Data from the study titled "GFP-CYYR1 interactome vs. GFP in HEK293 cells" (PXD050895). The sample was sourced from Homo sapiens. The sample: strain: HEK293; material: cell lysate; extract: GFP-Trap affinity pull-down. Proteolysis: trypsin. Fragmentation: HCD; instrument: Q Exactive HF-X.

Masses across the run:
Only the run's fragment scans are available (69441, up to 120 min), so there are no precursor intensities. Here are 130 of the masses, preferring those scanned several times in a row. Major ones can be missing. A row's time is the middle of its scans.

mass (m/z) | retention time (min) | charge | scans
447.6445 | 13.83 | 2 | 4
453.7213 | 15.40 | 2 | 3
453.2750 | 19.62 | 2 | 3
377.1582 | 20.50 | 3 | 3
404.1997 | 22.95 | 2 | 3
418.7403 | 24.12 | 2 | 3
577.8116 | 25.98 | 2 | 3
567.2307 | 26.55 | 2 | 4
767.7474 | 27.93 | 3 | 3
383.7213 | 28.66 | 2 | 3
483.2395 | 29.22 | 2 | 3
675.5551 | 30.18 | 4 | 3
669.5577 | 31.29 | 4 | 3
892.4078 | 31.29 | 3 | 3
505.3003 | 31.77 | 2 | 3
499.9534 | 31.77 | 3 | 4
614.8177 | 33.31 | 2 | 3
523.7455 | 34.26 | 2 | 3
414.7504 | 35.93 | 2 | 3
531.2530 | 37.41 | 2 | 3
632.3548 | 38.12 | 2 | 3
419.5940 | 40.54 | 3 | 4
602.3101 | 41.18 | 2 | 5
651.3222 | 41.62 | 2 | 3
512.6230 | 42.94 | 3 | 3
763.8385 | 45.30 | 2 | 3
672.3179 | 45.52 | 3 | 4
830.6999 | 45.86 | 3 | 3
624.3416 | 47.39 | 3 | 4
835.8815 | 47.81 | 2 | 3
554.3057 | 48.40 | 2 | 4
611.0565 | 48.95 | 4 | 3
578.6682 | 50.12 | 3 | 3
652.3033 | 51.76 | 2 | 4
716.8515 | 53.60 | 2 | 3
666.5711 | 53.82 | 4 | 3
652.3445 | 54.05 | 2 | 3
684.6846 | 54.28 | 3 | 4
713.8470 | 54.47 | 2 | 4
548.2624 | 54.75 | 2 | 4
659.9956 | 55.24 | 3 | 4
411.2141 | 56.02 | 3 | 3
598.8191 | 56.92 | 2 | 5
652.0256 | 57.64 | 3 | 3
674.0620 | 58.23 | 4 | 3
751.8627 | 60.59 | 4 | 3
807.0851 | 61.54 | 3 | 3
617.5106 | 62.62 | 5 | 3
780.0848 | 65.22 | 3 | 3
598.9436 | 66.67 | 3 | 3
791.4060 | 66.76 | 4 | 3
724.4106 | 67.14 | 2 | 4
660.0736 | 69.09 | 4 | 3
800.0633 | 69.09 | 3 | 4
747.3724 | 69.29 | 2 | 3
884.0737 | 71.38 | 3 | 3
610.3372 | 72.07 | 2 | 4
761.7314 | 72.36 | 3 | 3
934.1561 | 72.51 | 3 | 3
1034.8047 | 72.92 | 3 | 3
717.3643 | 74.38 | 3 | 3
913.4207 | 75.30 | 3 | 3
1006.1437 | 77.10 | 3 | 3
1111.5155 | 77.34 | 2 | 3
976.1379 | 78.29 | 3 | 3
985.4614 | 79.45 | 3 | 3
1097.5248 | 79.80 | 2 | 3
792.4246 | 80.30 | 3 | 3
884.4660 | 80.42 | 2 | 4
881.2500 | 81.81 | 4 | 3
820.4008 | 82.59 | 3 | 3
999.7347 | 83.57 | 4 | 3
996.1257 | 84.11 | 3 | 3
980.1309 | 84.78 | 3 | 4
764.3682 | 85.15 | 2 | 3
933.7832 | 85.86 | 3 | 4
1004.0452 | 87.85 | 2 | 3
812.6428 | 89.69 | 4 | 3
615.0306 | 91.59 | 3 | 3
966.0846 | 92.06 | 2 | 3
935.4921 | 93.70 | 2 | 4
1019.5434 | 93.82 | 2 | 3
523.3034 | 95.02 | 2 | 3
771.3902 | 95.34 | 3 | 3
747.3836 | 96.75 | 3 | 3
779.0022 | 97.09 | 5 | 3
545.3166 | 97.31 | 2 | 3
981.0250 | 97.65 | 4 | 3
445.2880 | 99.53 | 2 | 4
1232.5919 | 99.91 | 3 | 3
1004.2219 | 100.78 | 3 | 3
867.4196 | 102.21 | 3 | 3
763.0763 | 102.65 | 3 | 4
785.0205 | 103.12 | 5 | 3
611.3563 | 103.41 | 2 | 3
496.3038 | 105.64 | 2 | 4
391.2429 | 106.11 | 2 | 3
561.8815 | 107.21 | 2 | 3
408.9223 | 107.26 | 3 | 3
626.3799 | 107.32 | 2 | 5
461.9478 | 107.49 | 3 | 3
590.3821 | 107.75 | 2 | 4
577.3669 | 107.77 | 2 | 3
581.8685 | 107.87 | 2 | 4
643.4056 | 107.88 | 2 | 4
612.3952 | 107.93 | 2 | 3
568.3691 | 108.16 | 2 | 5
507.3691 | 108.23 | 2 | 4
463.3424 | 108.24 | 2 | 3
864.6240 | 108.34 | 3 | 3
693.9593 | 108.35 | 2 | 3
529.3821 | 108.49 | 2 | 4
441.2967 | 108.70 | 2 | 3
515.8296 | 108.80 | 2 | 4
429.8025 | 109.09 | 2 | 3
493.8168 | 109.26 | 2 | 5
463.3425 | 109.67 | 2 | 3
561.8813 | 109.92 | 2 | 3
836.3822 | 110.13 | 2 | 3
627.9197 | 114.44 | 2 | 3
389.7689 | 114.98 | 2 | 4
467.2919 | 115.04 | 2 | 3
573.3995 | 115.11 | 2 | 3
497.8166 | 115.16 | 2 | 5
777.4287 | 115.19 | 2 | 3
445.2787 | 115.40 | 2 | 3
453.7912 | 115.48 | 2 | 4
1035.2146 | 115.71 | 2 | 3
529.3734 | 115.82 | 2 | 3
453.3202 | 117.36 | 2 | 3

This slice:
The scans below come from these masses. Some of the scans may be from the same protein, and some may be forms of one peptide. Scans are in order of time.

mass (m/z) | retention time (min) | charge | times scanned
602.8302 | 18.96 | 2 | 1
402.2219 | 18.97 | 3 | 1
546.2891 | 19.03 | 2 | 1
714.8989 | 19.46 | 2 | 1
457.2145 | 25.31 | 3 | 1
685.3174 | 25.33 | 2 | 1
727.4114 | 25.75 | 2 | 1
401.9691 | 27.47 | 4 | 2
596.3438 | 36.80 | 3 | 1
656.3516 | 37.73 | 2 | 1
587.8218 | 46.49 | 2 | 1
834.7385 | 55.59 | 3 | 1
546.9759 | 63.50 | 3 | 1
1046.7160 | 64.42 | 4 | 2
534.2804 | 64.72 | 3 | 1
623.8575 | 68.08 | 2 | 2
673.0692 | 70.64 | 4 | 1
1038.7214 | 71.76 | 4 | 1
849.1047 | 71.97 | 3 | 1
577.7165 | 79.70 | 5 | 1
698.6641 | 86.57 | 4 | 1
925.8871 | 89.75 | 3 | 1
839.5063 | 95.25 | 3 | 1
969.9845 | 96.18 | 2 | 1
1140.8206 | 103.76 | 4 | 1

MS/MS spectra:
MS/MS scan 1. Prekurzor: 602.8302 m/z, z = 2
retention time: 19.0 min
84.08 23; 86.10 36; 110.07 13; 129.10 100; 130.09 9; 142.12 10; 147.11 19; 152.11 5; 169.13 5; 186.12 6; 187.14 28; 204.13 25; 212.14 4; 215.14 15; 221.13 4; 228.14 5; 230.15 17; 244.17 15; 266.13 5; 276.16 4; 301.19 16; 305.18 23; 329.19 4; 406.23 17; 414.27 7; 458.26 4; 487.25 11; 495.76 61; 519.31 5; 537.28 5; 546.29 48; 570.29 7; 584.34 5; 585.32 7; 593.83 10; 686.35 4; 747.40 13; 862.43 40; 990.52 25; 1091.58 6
ID: LTKDNNLTTGK
Chance of being right: 99%
Lower-ranked matches: none in contention
From: CTP synthase 1 (CTPS1, P17812)
Fragment annotation: 84.08 is K-NH3 immonium, 86.10 is L/I immonium, 129.10 is y1-H2O, 130.09 is y1-NH3, 147.11 is y1, 186.12 is y2-H2O, 187.14 is a2, 204.13 is y2, 212.14 is internal-TK-H2O, 215.14 is b2, 228.14 is internal-NL, 230.15 is internal-TK, 305.18 is y3, 406.23 is y4, 458.26 is b4, 487.25 is y9-NH3 2+, 495.76 is y9 2+, 519.31 is y5, 537.28 is y10-H2O 2+, 546.29 is y10 2+, 593.83 is precursor-H2O 2+, 686.35 is b6, 747.40 is y7, 862.43 is y8, 990.52 is y9, 1091.58 is y10

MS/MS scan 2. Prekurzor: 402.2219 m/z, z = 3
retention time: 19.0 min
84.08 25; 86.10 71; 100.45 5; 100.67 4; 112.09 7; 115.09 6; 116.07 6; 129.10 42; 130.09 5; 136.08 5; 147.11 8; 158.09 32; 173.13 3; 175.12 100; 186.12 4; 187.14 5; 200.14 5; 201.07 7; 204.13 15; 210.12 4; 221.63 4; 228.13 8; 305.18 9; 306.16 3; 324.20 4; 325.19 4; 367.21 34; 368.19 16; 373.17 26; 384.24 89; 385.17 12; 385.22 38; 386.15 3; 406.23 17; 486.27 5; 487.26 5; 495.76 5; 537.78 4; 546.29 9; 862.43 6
The same neutral mass as scan 1, in a different charge state and at about the same time. Recurring here: that scan's y1, y2, y3, y4, y8, y9 2+ and y10 2+.
ID: LTKDNNLTTGK
Chance of being right: 99%
Lower-ranked matches: none in contention
From: CTP synthase 1 (CTPS1, P17812)
Fragment annotation: 84.08 is K-NH3 immonium, 86.10 is L/I immonium, 129.10 is y1-H2O, 130.09 is y1-NH3, 147.11 is y1, 186.12 is y2-H2O, 187.14 is a2, 204.13 is y2, 305.18 is y3, 406.23 is y4, 495.76 is y9 2+, 537.78 is y10-NH3 2+, 546.29 is y10 2+, 862.43 is y8

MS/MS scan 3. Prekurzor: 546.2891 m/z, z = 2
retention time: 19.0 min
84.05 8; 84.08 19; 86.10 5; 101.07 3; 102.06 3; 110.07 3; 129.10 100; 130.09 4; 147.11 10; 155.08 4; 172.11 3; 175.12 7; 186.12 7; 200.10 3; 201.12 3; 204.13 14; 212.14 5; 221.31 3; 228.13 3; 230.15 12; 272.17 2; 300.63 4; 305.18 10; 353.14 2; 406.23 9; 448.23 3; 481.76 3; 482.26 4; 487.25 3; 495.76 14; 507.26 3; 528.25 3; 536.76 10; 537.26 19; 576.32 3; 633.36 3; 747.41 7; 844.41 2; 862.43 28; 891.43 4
Relative to scan 2, this peptide measures about 113.08 Da lighter. Recurring here: scan 2's y1, y2, y3, y4, y8 and y9 2+.
ID: TKDNNLTTGK
Chance of being right: 99%
Lower-ranked matches: none in contention
From: CTP synthase 1 (CTPS1, P17812)
Fragment annotation: 84.08 is K-NH3 immonium, 86.10 is L/I immonium, 129.10 is y1-H2O, 130.09 is y1-NH3, 147.11 is y1, 186.12 is y2-H2O, 204.13 is y2, 212.14 is b2-H2O, 230.15 is b2, 305.18 is y3, 406.23 is y4, 487.25 is y9-NH3 2+, 495.76 is y9 2+, 633.36 is y6, 844.41 is y8-H2O, 862.43 is y8

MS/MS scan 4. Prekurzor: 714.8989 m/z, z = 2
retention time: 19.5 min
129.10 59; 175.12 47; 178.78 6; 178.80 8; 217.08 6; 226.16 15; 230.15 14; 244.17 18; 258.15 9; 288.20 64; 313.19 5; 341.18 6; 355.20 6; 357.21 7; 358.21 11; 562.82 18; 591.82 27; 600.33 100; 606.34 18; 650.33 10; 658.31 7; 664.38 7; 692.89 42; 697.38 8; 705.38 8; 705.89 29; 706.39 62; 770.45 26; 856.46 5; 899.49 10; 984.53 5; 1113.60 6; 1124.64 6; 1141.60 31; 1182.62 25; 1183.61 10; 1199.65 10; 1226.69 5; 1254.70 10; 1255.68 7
ID: TKPTQNSVRELR
Chance of being right: 90%
Lower-ranked matches: none in contention
From: CTP synthase 1 (CTPS1, P17812)
Fragment annotation: 175.12 is y1, 226.16 is internal-KP, 230.15 is b2, 288.20 is y2, 591.82 is y10-NH3 2+, 600.33 is y10 2+, 664.38 is y11 2+, 705.89 is precursor-H2O 2+, 706.39 is precursor-NH3 2+, 856.46 is b8, 984.53 is y8-NH3, 1113.60 is a10, 1141.60 is b10, 1182.62 is y10-NH3, 1199.65 is y10
Likely co-fragmented peptide: SESPKEPEQLRK, charge 2, m/z 714.38; its peaks: 217.08 is b2, 658.31 is b6, 770.45 is y6, 899.49 is y7, 1124.64 is y9

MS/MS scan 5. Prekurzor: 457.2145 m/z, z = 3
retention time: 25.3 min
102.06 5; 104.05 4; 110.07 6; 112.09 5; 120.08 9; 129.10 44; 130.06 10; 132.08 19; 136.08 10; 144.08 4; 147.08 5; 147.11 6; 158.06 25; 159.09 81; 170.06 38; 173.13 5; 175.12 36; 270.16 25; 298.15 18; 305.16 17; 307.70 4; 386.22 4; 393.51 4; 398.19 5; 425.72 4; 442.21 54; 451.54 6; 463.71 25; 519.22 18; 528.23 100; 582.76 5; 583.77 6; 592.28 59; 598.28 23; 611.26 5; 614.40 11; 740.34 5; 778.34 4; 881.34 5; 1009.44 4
ID: WKEMADRYDR
Chance of being right: 99%
Lower-ranked matches: none in contention
From: CTP synthase 1 (CTPS1, P17812)
Fragment annotation: 102.06 is E immonium, 104.05 is M immonium, 112.09 is R-NH3 immonium, 136.08 is Y immonium, 159.09 is W immonium, 175.12 is y1, 298.15 is b2-NH3, 305.16 is y4 2+, 398.19 is y6 2+, 451.54 is precursor-NH3 3+, 463.71 is y7 2+, 519.22 is y8-H2O 2+, 528.23 is y8 2+, 583.77 is y9-NH3 2+, 592.28 is y9 2+, 778.34 is y6-NH3

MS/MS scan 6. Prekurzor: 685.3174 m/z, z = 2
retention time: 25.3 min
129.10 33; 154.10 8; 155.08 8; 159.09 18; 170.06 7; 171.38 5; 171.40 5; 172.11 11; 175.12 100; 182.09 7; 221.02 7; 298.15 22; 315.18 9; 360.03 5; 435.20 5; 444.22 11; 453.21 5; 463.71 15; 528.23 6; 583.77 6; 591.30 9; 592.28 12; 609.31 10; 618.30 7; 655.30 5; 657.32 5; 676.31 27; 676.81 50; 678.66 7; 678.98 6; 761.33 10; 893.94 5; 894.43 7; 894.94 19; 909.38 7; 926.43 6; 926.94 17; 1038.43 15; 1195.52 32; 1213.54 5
The same neutral mass as scan 5, in a different charge state and at about the same time. Shared peaks include that scan's y1, y7 2+, y8 2+ and y9 2+.
ID: WKEMADRYDR
Chance of being right: 99%
Lower-ranked matches: none in contention
From: CTP synthase 1 (CTPS1, P17812)
Fragment annotation: 159.09 is W immonium, 175.12 is y1, 298.15 is b2-NH3, 315.18 is b2, 435.20 is y3-H2O, 444.22 is b3, 453.21 is y3, 463.71 is y7 2+, 528.23 is y8 2+, 591.30 is y4-H2O, 592.28 is y9 2+, 609.31 is y4, 676.31 is precursor-H2O 2+, 676.81 is precursor-NH3 2+, 761.33 is b6, 909.38 is y7-NH3, 1038.43 is y8-NH3, 1195.52 is b9

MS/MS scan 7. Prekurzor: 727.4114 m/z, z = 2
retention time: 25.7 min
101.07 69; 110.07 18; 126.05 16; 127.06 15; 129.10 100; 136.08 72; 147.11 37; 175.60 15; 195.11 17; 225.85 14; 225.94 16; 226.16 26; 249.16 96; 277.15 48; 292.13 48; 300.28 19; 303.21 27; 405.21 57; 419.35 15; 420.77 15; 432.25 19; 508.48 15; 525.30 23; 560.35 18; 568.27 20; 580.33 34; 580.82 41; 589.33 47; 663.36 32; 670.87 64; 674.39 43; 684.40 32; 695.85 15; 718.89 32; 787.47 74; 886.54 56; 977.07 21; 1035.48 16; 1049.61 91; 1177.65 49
ID: IYQYVINKERK
Chance of being right: 99%
Lower-ranked matches: none in contention
From: CTP synthase 1 (CTPS1, P17812)
Fragment annotation: 101.07 is Q immonium, 129.10 is y1-H2O, 136.08 is Y immonium, 147.11 is y1, 249.16 is a2, 277.15 is b2, 292.13 is internal-YQ, 303.21 is y2, 405.21 is b3, 432.25 is y3, 525.30 is y8 2+, 560.35 is y4, 568.27 is b4, 580.33 is y9-H2O 2+, 580.82 is y9-NH3 2+, 589.33 is y9 2+, 670.87 is y10 2+, 674.39 is y5, 718.89 is precursor-NH3 2+, 787.47 is y6, 886.54 is y7, 1049.61 is y8, 1177.65 is y9

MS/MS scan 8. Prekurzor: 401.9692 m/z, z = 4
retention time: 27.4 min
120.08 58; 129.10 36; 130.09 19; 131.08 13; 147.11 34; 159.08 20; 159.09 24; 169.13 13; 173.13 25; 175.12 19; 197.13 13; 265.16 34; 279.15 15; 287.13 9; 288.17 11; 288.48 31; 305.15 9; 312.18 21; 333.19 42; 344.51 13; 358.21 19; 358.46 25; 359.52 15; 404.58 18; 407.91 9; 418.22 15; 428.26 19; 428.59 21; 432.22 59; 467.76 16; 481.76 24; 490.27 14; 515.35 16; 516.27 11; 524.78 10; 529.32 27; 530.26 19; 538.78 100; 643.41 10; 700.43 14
ID: HRHRFEVNPVWK
Chance of being right: 90%
Lower-ranked matches: none in contention
From: CTP synthase 1 (CTPS1, P17812)
Fragment annotation: 120.08 is F immonium, 129.10 is y1-H2O, 130.09 is y1-NH3, 147.11 is y1, 159.09 is W immonium, 169.13 is internal-PV-CO, 197.13 is internal-PV, 265.16 is y4 2+, 288.48 is b6 3+, 333.19 is y2, 359.52 is b8 3+, 432.22 is b6 2+, 481.76 is b7 2+, 529.32 is y4, 538.78 is b8 2+

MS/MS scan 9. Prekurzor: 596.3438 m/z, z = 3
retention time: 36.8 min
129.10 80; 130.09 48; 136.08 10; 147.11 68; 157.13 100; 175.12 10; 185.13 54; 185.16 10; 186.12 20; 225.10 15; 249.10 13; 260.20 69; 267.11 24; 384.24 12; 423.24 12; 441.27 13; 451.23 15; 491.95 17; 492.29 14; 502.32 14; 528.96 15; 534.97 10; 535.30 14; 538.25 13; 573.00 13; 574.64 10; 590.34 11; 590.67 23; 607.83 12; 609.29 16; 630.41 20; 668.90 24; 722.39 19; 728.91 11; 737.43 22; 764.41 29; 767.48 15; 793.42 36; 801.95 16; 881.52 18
ID: ALEHSALAINHKLEIK
Chance of being right: 99%
Lower-ranked matches: none in contention
From: CTP synthase 1 (CTPS1, P17812)
Fragment annotation: 129.10 is y1-H2O, 130.09 is y1-NH3, 147.11 is y1, 157.13 is a2, 185.13 is b2, 225.10 is internal-HS, 249.10 is internal-EH-H2O, 260.20 is y2, 267.11 is internal-EH, 384.24 is y6 2+, 423.24 is a4, 441.27 is y7 2+, 451.23 is b4, 491.95 is y13 3+, 502.32 is y4, 534.97 is y14 3+, 535.30 is y14 3+ iso1, 590.34 is precursor-H2O 3+, 590.67 is precursor-NH3 3+, 609.29 is b6, 630.41 is y5, 668.90 is y12 2+, 722.39 is b7, 728.91 is y13-NH3 2+, 737.43 is y13 2+, 764.41 is b14 2+, 767.48 is y6, 793.42 is b8, 801.95 is y14 2+, 881.52 is y7

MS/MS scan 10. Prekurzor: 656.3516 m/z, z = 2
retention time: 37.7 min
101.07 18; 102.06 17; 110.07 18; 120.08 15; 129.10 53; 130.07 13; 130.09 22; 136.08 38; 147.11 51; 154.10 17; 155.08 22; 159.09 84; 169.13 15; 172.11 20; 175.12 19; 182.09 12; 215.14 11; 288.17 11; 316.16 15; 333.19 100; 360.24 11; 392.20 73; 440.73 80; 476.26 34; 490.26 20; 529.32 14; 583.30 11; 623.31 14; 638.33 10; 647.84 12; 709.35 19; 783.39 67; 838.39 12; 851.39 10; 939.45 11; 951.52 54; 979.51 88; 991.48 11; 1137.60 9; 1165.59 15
Relative to scan 8, the neutral mass is about 293.16 Da lighter. The peaks in common include scan 8's y1, y2 and y4. Shifted by that mass, divided by the ion's charge: that scan's b8 2+ to 392.20 (b6 2+ here).
ID: HRFEVNPVWK
Chance of being right: 90%
Lower-ranked matches: none in contention
From: CTP synthase 1 (CTPS1, P17812)
Fragment annotation: 102.06 is E immonium, 110.07 is H immonium, 120.08 is F immonium, 129.10 is y1-H2O, 130.09 is y1-NH3, 147.11 is y1, 159.09 is W immonium, 316.16 is y2-NH3, 333.19 is y2, 392.20 is b6 2+, 440.73 is b7 2+, 490.26 is b8 2+, 529.32 is y4, 583.30 is b9 2+, 647.84 is precursor-NH3 2+, 783.39 is b6, 951.52 is a8, 979.51 is b8, 1137.60 is a9, 1165.59 is b9

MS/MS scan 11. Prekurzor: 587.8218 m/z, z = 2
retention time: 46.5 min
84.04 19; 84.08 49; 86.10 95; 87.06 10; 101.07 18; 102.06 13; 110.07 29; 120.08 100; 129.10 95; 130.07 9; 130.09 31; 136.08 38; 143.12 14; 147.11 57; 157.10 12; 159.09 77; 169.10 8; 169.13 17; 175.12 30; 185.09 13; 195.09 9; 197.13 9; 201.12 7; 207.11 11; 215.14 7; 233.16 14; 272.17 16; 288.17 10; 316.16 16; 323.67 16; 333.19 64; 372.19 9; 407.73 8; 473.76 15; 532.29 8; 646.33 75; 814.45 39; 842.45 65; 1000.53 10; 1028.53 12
Compared with scan 10, the neutral mass is about 137.06 Da lighter. The peaks in common include that scan's y1 and y2. Moved by the same mass, divided by the ion's charge: scan 10's b6 to 646.33 (b5 here), b6 2+ to 323.67 (b5 2+ here), b7 2+ to 372.19 (b6 2+ here), b8 to 842.45 (b7 here), b9 to 1028.53 (b8 here).
ID: RFEVNPVWK
Chance of being right: 99%
Lower-ranked matches: none in contention
From: CTP synthase 1 (CTPS1, P17812)
Fragment annotation: 84.04 is E-H2O immonium, 84.08 is K-NH3 immonium, 87.06 is N immonium, 102.06 is E immonium, 120.08 is F immonium, 129.10 is y1-H2O, 130.09 is y1-NH3, 147.11 is y1, 159.09 is W immonium, 169.13 is internal-PV-CO, 197.13 is internal-PV, 316.16 is y2-NH3, 323.67 is b5 2+, 333.19 is y2, 372.19 is b6 2+, 532.29 is b4, 646.33 is b5, 814.45 is a7, 842.45 is b7, 1000.53 is y8-H2O, 1028.53 is b8

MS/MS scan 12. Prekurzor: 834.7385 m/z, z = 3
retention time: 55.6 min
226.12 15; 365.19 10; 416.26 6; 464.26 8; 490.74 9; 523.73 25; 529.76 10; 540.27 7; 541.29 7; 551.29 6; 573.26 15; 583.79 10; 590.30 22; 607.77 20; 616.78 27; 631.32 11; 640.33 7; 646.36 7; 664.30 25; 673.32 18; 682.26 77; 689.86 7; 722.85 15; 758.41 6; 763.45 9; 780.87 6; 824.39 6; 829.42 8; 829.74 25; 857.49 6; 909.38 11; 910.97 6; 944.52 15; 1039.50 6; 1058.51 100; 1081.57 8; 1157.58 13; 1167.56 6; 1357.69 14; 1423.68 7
ID: RENFC[Dioxidation]NIHVSLVPQPSSTGEQK
Chance of being right: 35%
Lower-ranked matches: none in contention
From: CTP synthase 1 (CTPS1, P17812), if the peptide is right
Fragment annotation: 226.12 is internal-PQ, 365.19 is internal-NIH, 464.26 is internal-NIHV, 523.73 is b8 2+, 529.76 is y10 2+, 573.26 is b9 2+, 607.77 is b10-H2O 2+, 616.78 is b10 2+, 673.32 is b11 2+, 682.26 is b5, 722.85 is b12 2+, 909.38 is b7, 910.97 is y17 2+, 1058.51 is y10, 1157.58 is y11, 1357.69 is y13

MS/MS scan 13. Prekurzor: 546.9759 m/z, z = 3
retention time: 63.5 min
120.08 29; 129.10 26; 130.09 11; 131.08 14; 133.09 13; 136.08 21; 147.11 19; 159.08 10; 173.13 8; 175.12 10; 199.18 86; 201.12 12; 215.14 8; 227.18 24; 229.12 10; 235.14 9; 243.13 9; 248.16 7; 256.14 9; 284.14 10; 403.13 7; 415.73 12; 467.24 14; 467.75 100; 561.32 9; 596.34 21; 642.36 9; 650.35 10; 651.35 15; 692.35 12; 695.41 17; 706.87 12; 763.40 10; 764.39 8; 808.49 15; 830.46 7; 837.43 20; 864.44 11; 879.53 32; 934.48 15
ID: LLETCSIALVGKYTK
Chance of being right: 99%
Lower-ranked matches: none in contention
From: CTP synthase 1 (CTPS1, P17812)
Fragment annotation: 129.10 is y1-H2O, 130.09 is y1-NH3, 136.08 is Y immonium, 147.11 is y1, 199.18 is a2, 227.18 is b2, 248.16 is y2, 596.34 is y5, 642.36 is y12 2+, 695.41 is y6, 706.87 is y13 2+, 808.49 is y7, 879.53 is y8

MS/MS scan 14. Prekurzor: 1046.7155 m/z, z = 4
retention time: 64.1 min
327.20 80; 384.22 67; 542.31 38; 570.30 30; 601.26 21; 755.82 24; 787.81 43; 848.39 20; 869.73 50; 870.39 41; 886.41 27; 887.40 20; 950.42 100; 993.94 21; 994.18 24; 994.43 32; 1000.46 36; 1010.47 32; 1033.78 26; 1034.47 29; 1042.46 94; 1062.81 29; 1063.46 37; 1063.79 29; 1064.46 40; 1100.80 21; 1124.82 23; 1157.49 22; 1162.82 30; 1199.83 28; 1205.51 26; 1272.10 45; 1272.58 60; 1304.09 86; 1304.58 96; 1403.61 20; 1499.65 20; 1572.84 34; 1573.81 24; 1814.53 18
ID: NVLGWQDANSTEFDPTTSHPVVVDM[Oxidation]PEHNPGQM[Oxidation]GGTMR
Chance of being right: 60%
Lower-ranked matches: NVLGWQDANSTEFDPTTSHPVVVDM[Oxidation]PEHNPGQMGGTM[Oxidation]R, 30%
From: CTP synthase 1 (CTPS1, P17812)
Fragment annotation (best match): 327.20 is b3, 384.22 is b4, 570.30 is b5, 601.26 is y11 2+, 787.81 is y14 2+, 869.73 is y24 3+, 950.42 is y9, 993.94 is y18 2+, 994.43 is y18 2+ iso1, 1000.46 is y10-CH4SO, 1010.47 is y19-CH4SO 2+, 1033.78 is y28 3+, 1042.46 is y19 2+, 1062.81 is y29 3+, 1064.46 is y10, 1100.80 is y30 3+, 1162.82 is y32 3+, 1205.51 is y33 3+, 1304.09 is y24 2+, 1499.65 is y27 2+

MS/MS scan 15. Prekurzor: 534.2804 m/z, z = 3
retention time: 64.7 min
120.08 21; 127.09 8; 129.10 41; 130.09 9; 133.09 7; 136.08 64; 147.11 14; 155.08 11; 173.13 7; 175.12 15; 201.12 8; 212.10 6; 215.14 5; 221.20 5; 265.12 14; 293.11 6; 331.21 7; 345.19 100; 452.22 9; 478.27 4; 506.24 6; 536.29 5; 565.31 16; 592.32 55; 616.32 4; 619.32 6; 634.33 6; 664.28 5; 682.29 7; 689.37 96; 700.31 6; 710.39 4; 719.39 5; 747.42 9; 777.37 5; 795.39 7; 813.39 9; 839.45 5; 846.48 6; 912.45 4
ID: LC[Dioxidation]SAHGVLVPGGFGVR
Chance of being right: 35%
Lower-ranked matches: none in contention
From: CTP synthase 1 (CTPS1, P17812), if the peptide is right
Fragment annotation: 120.08 is F immonium, 127.09 is internal-PG-CO, 155.08 is internal-PG, 175.12 is y1, 212.10 is internal-PGG, 331.21 is y3, 345.19 is y7 2+, 478.27 is y4, 592.32 is y6, 682.29 is b7-H2O, 689.37 is y7, 700.31 is b7, 795.39 is b8-H2O, 813.39 is b8, 912.45 is b9

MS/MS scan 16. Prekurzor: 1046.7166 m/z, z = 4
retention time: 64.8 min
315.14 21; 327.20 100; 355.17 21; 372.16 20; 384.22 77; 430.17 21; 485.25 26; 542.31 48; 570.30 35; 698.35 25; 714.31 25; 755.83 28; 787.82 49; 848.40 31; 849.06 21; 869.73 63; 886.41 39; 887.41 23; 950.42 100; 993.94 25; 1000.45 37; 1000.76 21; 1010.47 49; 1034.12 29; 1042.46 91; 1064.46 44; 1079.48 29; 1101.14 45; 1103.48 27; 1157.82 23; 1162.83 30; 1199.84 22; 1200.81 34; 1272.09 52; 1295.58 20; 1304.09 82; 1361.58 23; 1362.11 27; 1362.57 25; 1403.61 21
ID: NVLGWQDANSTEFDPTTSHPVVVDM[Oxidation]PEHNPGQM[Oxidation]GGTMR
Chance of being right: 60%
Lower-ranked matches: NVLGWQDANSTEFDPTTSHPVVVDM[Oxidation]PEHNPGQMGGTM[Oxidation]R, 30%
From: CTP synthase 1 (CTPS1, P17812)
Fragment annotation (best match): 315.14 is internal-WQ, 327.20 is b3, 372.16 is internal-GWQ, 384.22 is b4, 430.17 is internal-WQD, 542.31 is a5, 570.30 is b5, 698.35 is b6, 714.31 is y13 2+, 755.83 is y14-CH4SO 2+, 787.82 is y14 2+, 869.73 is y24 3+, 886.41 is y9-CH4SO, 950.42 is y9, 993.94 is y18 2+, 1010.47 is y19-CH4SO 2+, 1042.46 is y19 2+, 1064.46 is y10, 1162.83 is y32 3+, 1272.09 is y24-CH4SO 2+, 1295.58 is y24-NH3 2+, 1304.09 is y24 2+, 1361.58 is y25 2+

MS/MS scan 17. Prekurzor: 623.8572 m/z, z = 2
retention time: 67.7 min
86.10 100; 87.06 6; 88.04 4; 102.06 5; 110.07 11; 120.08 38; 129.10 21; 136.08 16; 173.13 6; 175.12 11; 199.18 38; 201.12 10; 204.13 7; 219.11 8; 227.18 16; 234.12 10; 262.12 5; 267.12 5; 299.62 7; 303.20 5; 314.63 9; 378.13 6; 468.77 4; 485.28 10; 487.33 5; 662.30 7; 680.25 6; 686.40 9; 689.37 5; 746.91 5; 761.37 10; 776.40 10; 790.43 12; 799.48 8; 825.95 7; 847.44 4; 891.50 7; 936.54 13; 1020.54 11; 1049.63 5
Compared with scan 13, the neutral mass is about 392.21 Da lighter. Shared peaks include that scan's b2. Shifted by that mass: scan 13's y5 to 204.13 (y2 here), y6 to 303.20 (y3 here), y8 to 487.33 (y5 here).
ID: LLETCSIALVGK
Chance of being right: 90%
Lower-ranked matches: none in contention
From: CTP synthase 1 (CTPS1, P17812)
Fragment annotation: 86.10 is L/I immonium, 102.06 is E immonium, 129.10 is y1-H2O, 199.18 is a2, 204.13 is y2, 227.18 is b2, 303.20 is y3, 487.33 is y5, 891.50 is y9, 1020.54 is y10
Likely co-fragmented peptide: TSKETDVVNFDDIASSENLLHLTANRPK, charge 5, m/z 623.72; its peaks: 662.30 is b6, 686.40 is y6, 761.37 is b7, 799.48 is y7, 936.54 is y8

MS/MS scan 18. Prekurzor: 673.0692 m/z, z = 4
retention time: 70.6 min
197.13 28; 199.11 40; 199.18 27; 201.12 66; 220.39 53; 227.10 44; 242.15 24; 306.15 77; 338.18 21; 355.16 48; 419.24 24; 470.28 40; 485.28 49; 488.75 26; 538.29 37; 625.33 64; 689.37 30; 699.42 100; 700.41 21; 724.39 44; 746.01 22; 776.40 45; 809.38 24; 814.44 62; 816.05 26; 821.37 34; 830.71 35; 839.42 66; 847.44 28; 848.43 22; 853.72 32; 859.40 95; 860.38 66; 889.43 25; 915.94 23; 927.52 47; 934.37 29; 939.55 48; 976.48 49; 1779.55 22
ID: ISM[Oxidation]FCHVEPE[Dehydrated]QVICVHDVSSIYR
Chance of being right: 15%
Lower-ranked matches: ISM[Oxidation]FCHVE[Dehydrated]PEQVICVHDVSSIYR, 15%
From: CTP synthase 1 (CTPS1, P17812), if the peptide is right
Fragment annotation (best match): 201.12 is b2, 338.18 is y2, 488.75 is y8 2+, 538.29 is y4, 625.33 is y5, 724.39 is y6, 839.42 is y7, 859.40 is y22 3+, 976.48 is y8

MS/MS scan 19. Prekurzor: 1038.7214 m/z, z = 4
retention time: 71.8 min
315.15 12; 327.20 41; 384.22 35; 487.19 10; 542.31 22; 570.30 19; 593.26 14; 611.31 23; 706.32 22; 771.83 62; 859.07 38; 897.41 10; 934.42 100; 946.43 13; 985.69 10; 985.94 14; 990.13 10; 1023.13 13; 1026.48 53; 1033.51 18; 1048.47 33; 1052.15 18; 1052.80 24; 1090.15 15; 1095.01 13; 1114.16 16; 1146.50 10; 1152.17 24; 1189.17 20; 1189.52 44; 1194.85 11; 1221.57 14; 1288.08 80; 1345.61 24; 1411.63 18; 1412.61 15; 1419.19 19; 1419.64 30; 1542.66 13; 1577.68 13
ID: NVLGWQDANSTEFDPTTSHPVVVDMPEHNPGQMGGTMR
Chance of being right: 90%
Lower-ranked matches: none in contention
From: CTP synthase 1 (CTPS1, P17812)
Fragment annotation: 315.15 is internal-WQ, 327.20 is b3, 384.22 is b4, 487.19 is internal-GWQD, 542.31 is a5, 570.30 is b5, 593.26 is y11 2+, 706.32 is y13 2+, 771.83 is y14 2+, 859.07 is y24 3+, 897.41 is y25 3+, 934.42 is y9, 946.43 is y26 3+, 1023.13 is y28 3+, 1026.48 is y19 2+, 1048.47 is y10, 1052.15 is y29 3+, 1090.15 is y30 3+, 1095.01 is y20 2+, 1152.17 is y32 3+, 1345.61 is y25 2+, 1411.63 is y13, 1542.66 is y14, 1577.68 is b14

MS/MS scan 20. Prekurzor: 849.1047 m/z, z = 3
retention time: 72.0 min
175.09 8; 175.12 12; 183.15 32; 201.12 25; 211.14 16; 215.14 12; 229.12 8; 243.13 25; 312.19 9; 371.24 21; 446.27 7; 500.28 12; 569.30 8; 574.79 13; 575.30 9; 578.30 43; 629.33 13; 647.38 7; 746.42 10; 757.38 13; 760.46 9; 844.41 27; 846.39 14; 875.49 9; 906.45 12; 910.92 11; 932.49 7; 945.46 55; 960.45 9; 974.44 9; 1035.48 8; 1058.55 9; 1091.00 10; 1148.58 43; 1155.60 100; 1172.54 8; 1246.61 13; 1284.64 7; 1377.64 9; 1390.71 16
ID: LEIKYIDSADLEPITSQEEPVR
Chance of being right: 99%
Lower-ranked matches: none in contention
From: CTP synthase 1 (CTPS1, P17812)
Fragment annotation: 175.12 is y1, 183.15 is internal-PI-CO, 201.12 is internal-ID-CO, 211.14 is internal-PI, 215.14 is a2, 229.12 is internal-ID, 243.13 is b2, 312.19 is internal-PIT, 371.24 is y3, 500.28 is y4, 569.30 is y10-H2O 2+, 574.79 is b10 2+, 578.30 is y10 2+, 629.33 is y5, 647.38 is b5, 757.38 is y6, 760.46 is b6, 844.41 is y7, 875.49 is b7, 945.46 is y8, 1058.55 is y9, 1148.58 is b10, 1155.60 is y10, 1284.64 is y11, 1390.71 is b12

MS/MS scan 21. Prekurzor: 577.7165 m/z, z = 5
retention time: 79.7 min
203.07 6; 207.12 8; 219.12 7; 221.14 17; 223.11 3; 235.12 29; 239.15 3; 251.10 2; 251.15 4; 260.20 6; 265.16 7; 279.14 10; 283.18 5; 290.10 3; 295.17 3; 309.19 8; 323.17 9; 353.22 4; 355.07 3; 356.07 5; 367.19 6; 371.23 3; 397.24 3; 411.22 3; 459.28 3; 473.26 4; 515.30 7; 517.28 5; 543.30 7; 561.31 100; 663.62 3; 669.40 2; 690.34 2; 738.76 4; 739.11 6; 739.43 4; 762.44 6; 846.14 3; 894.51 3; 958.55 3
ID: FSDSYASVIKALEHSALAINHKLEIK
Chance of being right: 60%
Lower-ranked matches: none in contention
From: CTP synthase 1 (CTPS1, P17812), if the peptide is right
Fragment annotation: 260.20 is y2, 371.23 is y3-H2O, 738.76 is y20 3+, 739.11 is y20 3+ iso1, 762.44 is y21 3+

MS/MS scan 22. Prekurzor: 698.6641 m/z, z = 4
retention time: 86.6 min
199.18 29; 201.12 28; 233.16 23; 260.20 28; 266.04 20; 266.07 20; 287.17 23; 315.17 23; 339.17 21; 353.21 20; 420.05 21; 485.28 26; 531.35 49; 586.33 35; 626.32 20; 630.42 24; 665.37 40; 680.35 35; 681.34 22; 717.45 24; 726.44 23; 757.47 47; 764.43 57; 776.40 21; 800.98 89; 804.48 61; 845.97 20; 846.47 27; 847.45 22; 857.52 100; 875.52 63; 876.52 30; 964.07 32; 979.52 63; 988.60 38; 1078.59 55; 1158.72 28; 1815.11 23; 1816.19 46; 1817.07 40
ID: M[Oxidation]KYILVTGGVISGIGKGIIASSVGTILK
Chance of being right: 99%
Lower-ranked matches: none in contention
From: CTP synthase 1 (CTPS1, P17812)
Fragment annotation: 201.12 is internal-VT, 260.20 is y2, 315.17 is internal-VTGG, 531.35 is y5, 630.42 is y6, 665.37 is b5, 717.45 is y7, 757.47 is y16 2+, 764.43 is b6, 800.98 is y17 2+, 804.48 is y8, 845.97 is b17 2+, 857.52 is y18 2+, 875.52 is y9, 964.07 is y21 2+, 979.52 is b9, 988.60 is y10, 1078.59 is b10, 1158.72 is y12

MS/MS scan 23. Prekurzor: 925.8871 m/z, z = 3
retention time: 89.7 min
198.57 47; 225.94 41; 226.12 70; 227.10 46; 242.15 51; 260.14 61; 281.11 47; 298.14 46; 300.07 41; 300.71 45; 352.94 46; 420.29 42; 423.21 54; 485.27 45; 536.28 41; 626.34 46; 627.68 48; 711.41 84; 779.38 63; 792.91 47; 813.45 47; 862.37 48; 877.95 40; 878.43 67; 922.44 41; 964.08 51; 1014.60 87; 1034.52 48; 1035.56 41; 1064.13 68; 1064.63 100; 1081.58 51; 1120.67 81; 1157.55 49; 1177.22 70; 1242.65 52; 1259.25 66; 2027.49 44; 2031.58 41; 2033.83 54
ID: MKYILVTGGVISGIGKGIIASSVGTILK
Chance of being right: 60%
Lower-ranked matches: none in contention
From: CTP synthase 1 (CTPS1, P17812), if the peptide is right
Fragment annotation: 260.14 is b2, 423.21 is b3, 536.28 is b4, 964.08 is y21 2+, 1014.60 is y22 2+, 1064.13 is y23 2+, 1064.63 is b22-H2O 2+, 1120.67 is y24 2+, 1177.22 is y25 2+

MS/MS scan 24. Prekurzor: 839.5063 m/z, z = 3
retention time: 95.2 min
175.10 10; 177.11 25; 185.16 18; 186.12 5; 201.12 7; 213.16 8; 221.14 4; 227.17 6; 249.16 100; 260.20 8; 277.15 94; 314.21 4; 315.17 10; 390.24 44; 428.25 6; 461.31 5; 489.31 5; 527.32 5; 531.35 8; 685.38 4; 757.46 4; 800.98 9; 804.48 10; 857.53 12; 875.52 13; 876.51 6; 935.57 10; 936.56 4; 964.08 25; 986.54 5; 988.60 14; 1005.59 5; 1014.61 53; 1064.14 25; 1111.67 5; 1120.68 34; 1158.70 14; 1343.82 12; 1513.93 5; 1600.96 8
Against scan 22, this peptide measures about 275.13 Da lighter. The peaks in common include scan 22's y8, y9, y10, y12, y16 2+, y17 2+, y18 2+ and y21 2+. Moved by the same mass: that scan's b5 to 390.24 (b3 here), b6 to 489.31 (b4 here).
ID: YILVTGGVISGIGKGIIASSVGTILK
Chance of being right: 99%
Lower-ranked matches: none in contention
From: CTP synthase 1 (CTPS1, P17812)
Fragment annotation: 185.16 is internal-LV-CO, 186.12 is internal-GK, 201.12 is internal-VT, 213.16 is internal-LV, 227.17 is internal-IL, 249.16 is a2, 260.20 is y2, 277.15 is b2, 314.21 is internal-LVT, 315.17 is internal-VTGG, 390.24 is b3, 461.31 is a4, 489.31 is b4, 531.35 is y5, 757.46 is y16 2+, 800.98 is y17 2+, 804.48 is y8, 857.53 is y18 2+, 875.52 is y9, 935.57 is y20 2+, 964.08 is y21 2+, 988.60 is y10, 1005.59 is y22-H2O 2+, 1014.61 is y22 2+, 1064.14 is y23 2+, 1111.67 is y24-H2O 2+, 1120.68 is y24 2+, 1158.70 is y12, 1343.82 is y14, 1513.93 is y16, 1600.96 is y17

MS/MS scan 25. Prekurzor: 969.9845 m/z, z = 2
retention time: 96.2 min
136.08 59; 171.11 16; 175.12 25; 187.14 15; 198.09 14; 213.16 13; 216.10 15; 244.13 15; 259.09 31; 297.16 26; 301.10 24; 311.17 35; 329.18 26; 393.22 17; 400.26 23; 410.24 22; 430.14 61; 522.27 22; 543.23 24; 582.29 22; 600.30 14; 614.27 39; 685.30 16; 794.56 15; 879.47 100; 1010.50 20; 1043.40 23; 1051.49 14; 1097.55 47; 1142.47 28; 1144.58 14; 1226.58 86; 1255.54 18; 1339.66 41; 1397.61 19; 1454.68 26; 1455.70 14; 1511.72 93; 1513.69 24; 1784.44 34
ID: LGGTVGDIESMPFIEAFR
Chance of being right: 99%
Lower-ranked matches: none in contention
From: CTP synthase 1 (CTPS1, P17812)
Fragment annotation: 171.11 is b2, 175.12 is y1, 198.09 is internal-GGT-H2O, 216.10 is internal-GGT, 311.17 is b4-H2O, 329.18 is b4, 393.22 is y3, 410.24 is b5-H2O, 522.27 is y4, 582.29 is b7-H2O, 600.30 is b7, 879.47 is y7, 1010.50 is y8, 1097.55 is y9, 1226.58 is y10, 1339.66 is y11, 1454.68 is y12, 1511.72 is y13

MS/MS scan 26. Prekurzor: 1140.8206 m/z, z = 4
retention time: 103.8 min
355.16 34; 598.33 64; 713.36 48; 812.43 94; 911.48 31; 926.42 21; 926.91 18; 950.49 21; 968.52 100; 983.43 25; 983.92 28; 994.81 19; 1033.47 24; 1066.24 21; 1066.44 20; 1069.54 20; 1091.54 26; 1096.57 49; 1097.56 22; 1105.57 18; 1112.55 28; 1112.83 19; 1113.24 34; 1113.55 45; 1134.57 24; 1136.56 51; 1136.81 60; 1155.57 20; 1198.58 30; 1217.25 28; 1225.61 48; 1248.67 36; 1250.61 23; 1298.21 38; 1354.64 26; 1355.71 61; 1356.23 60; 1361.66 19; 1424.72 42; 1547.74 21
ID: ISM[Oxidation]FCHVE[Dehydrated]PEQVICVHDVSSIYRVPLLLEEQGVVDYFLR
Chance of being right: 10%
Lower-ranked matches: ISM[Oxidation]FCHVEPE[Dehydrated]QVICVHDVSSIYRVPLLLEEQGVVDYFLR, 10%; IS[Dehydrated]M[Oxidation]FCHVEPEQVICVHDVSSIYRVPLLLEEQGVVDYFLR, 10%
From: CTP synthase 1 (CTPS1, P17812), if the peptide is right
Fragment annotation (best match): 355.16 is internal-PEQ, 598.33 is y4, 713.36 is y5, 812.43 is y6, 911.48 is y7, 950.49 is y8-H2O, 968.52 is y8, 983.43 is b17 2+, 1069.54 is b28 3+, 1096.57 is y9, 1112.55 is b29 3+, 1136.56 is precursor-NH3 4+, 1136.81 is precursor-NH3 4+ iso1, 1155.57 is b30 3+, 1217.25 is b32 3+, 1225.61 is y10, 1248.67 is y21 2+, 1298.21 is y22 2+, 1354.64 is y11, 1355.71 is y23 2+

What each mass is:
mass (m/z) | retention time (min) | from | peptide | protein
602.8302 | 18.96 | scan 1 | LTKDNNLTTGK | CTPS1
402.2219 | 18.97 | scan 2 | LTKDNNLTTGK | CTPS1
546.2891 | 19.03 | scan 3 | TKDNNLTTGK | CTPS1
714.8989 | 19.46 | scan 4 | TKPTQNSVRELR | CTPS1
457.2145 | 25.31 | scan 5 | WKEMADRYDR | CTPS1
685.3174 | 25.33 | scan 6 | WKEMADRYDR | CTPS1
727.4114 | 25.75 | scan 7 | IYQYVINKERK | CTPS1
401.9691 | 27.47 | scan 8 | HRHRFEVNPVWK | CTPS1
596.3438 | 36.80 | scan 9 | ALEHSALAINHKLEIK | CTPS1
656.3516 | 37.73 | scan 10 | HRFEVNPVWK | CTPS1
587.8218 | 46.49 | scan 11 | RFEVNPVWK | CTPS1
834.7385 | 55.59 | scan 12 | RENFC[Dioxidation]NIHVSLVPQPSSTGEQK (only a guess) | CTPS1, if the peptide is right
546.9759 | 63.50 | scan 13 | LLETCSIALVGKYTK | CTPS1
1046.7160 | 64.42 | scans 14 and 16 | NVLGWQDANSTEFDPTTSHPVVVDM[Oxidation]PEHNPGQM[Oxidation]GGTMR (site uncertain) | CTPS1
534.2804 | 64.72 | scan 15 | LC[Dioxidation]SAHGVLVPGGFGVR (only a guess) | CTPS1, if the peptide is right
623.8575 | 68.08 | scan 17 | LLETCSIALVGK | CTPS1
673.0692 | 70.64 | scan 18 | ISM[Oxidation]FCHVEPE[Dehydrated]QVICVHDVSSIYR (only a guess) | CTPS1, if the peptide is right
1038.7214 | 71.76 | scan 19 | NVLGWQDANSTEFDPTTSHPVVVDMPEHNPGQMGGTMR | CTPS1
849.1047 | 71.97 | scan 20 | LEIKYIDSADLEPITSQEEPVR | CTPS1
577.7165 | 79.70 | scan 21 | FSDSYASVIKALEHSALAINHKLEIK (uncertain) | CTPS1, if the peptide is right
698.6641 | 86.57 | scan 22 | M[Oxidation]KYILVTGGVISGIGKGIIASSVGTILK | CTPS1
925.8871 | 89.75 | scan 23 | MKYILVTGGVISGIGKGIIASSVGTILK (uncertain) | CTPS1, if the peptide is right
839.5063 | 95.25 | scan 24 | YILVTGGVISGIGKGIIASSVGTILK | CTPS1
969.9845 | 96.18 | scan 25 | LGGTVGDIESMPFIEAFR | CTPS1
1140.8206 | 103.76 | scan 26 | ISM[Oxidation]FCHVE[Dehydrated]PEQVICVHDVSSIYRVPLLLEEQGVVDYFLR (only a guess) | CTPS1, if the peptide is right

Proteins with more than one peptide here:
- Scans 1, 2, 3, 4, 5, 6, 7, 8, 9, 10, 11, 13, 14, 16, 17, 19, 20, 22, 24 and 25: 16 peptides of CTP synthase 1 (CTPS1, P17812). These scans cover residues 1-28, 82-103, 147-164, 194-205, 285-309, 320-353, 412-449 and 478-489 of its 591 residues. Scans 12, 15, 18, 21, 23 and 26 may belong here too.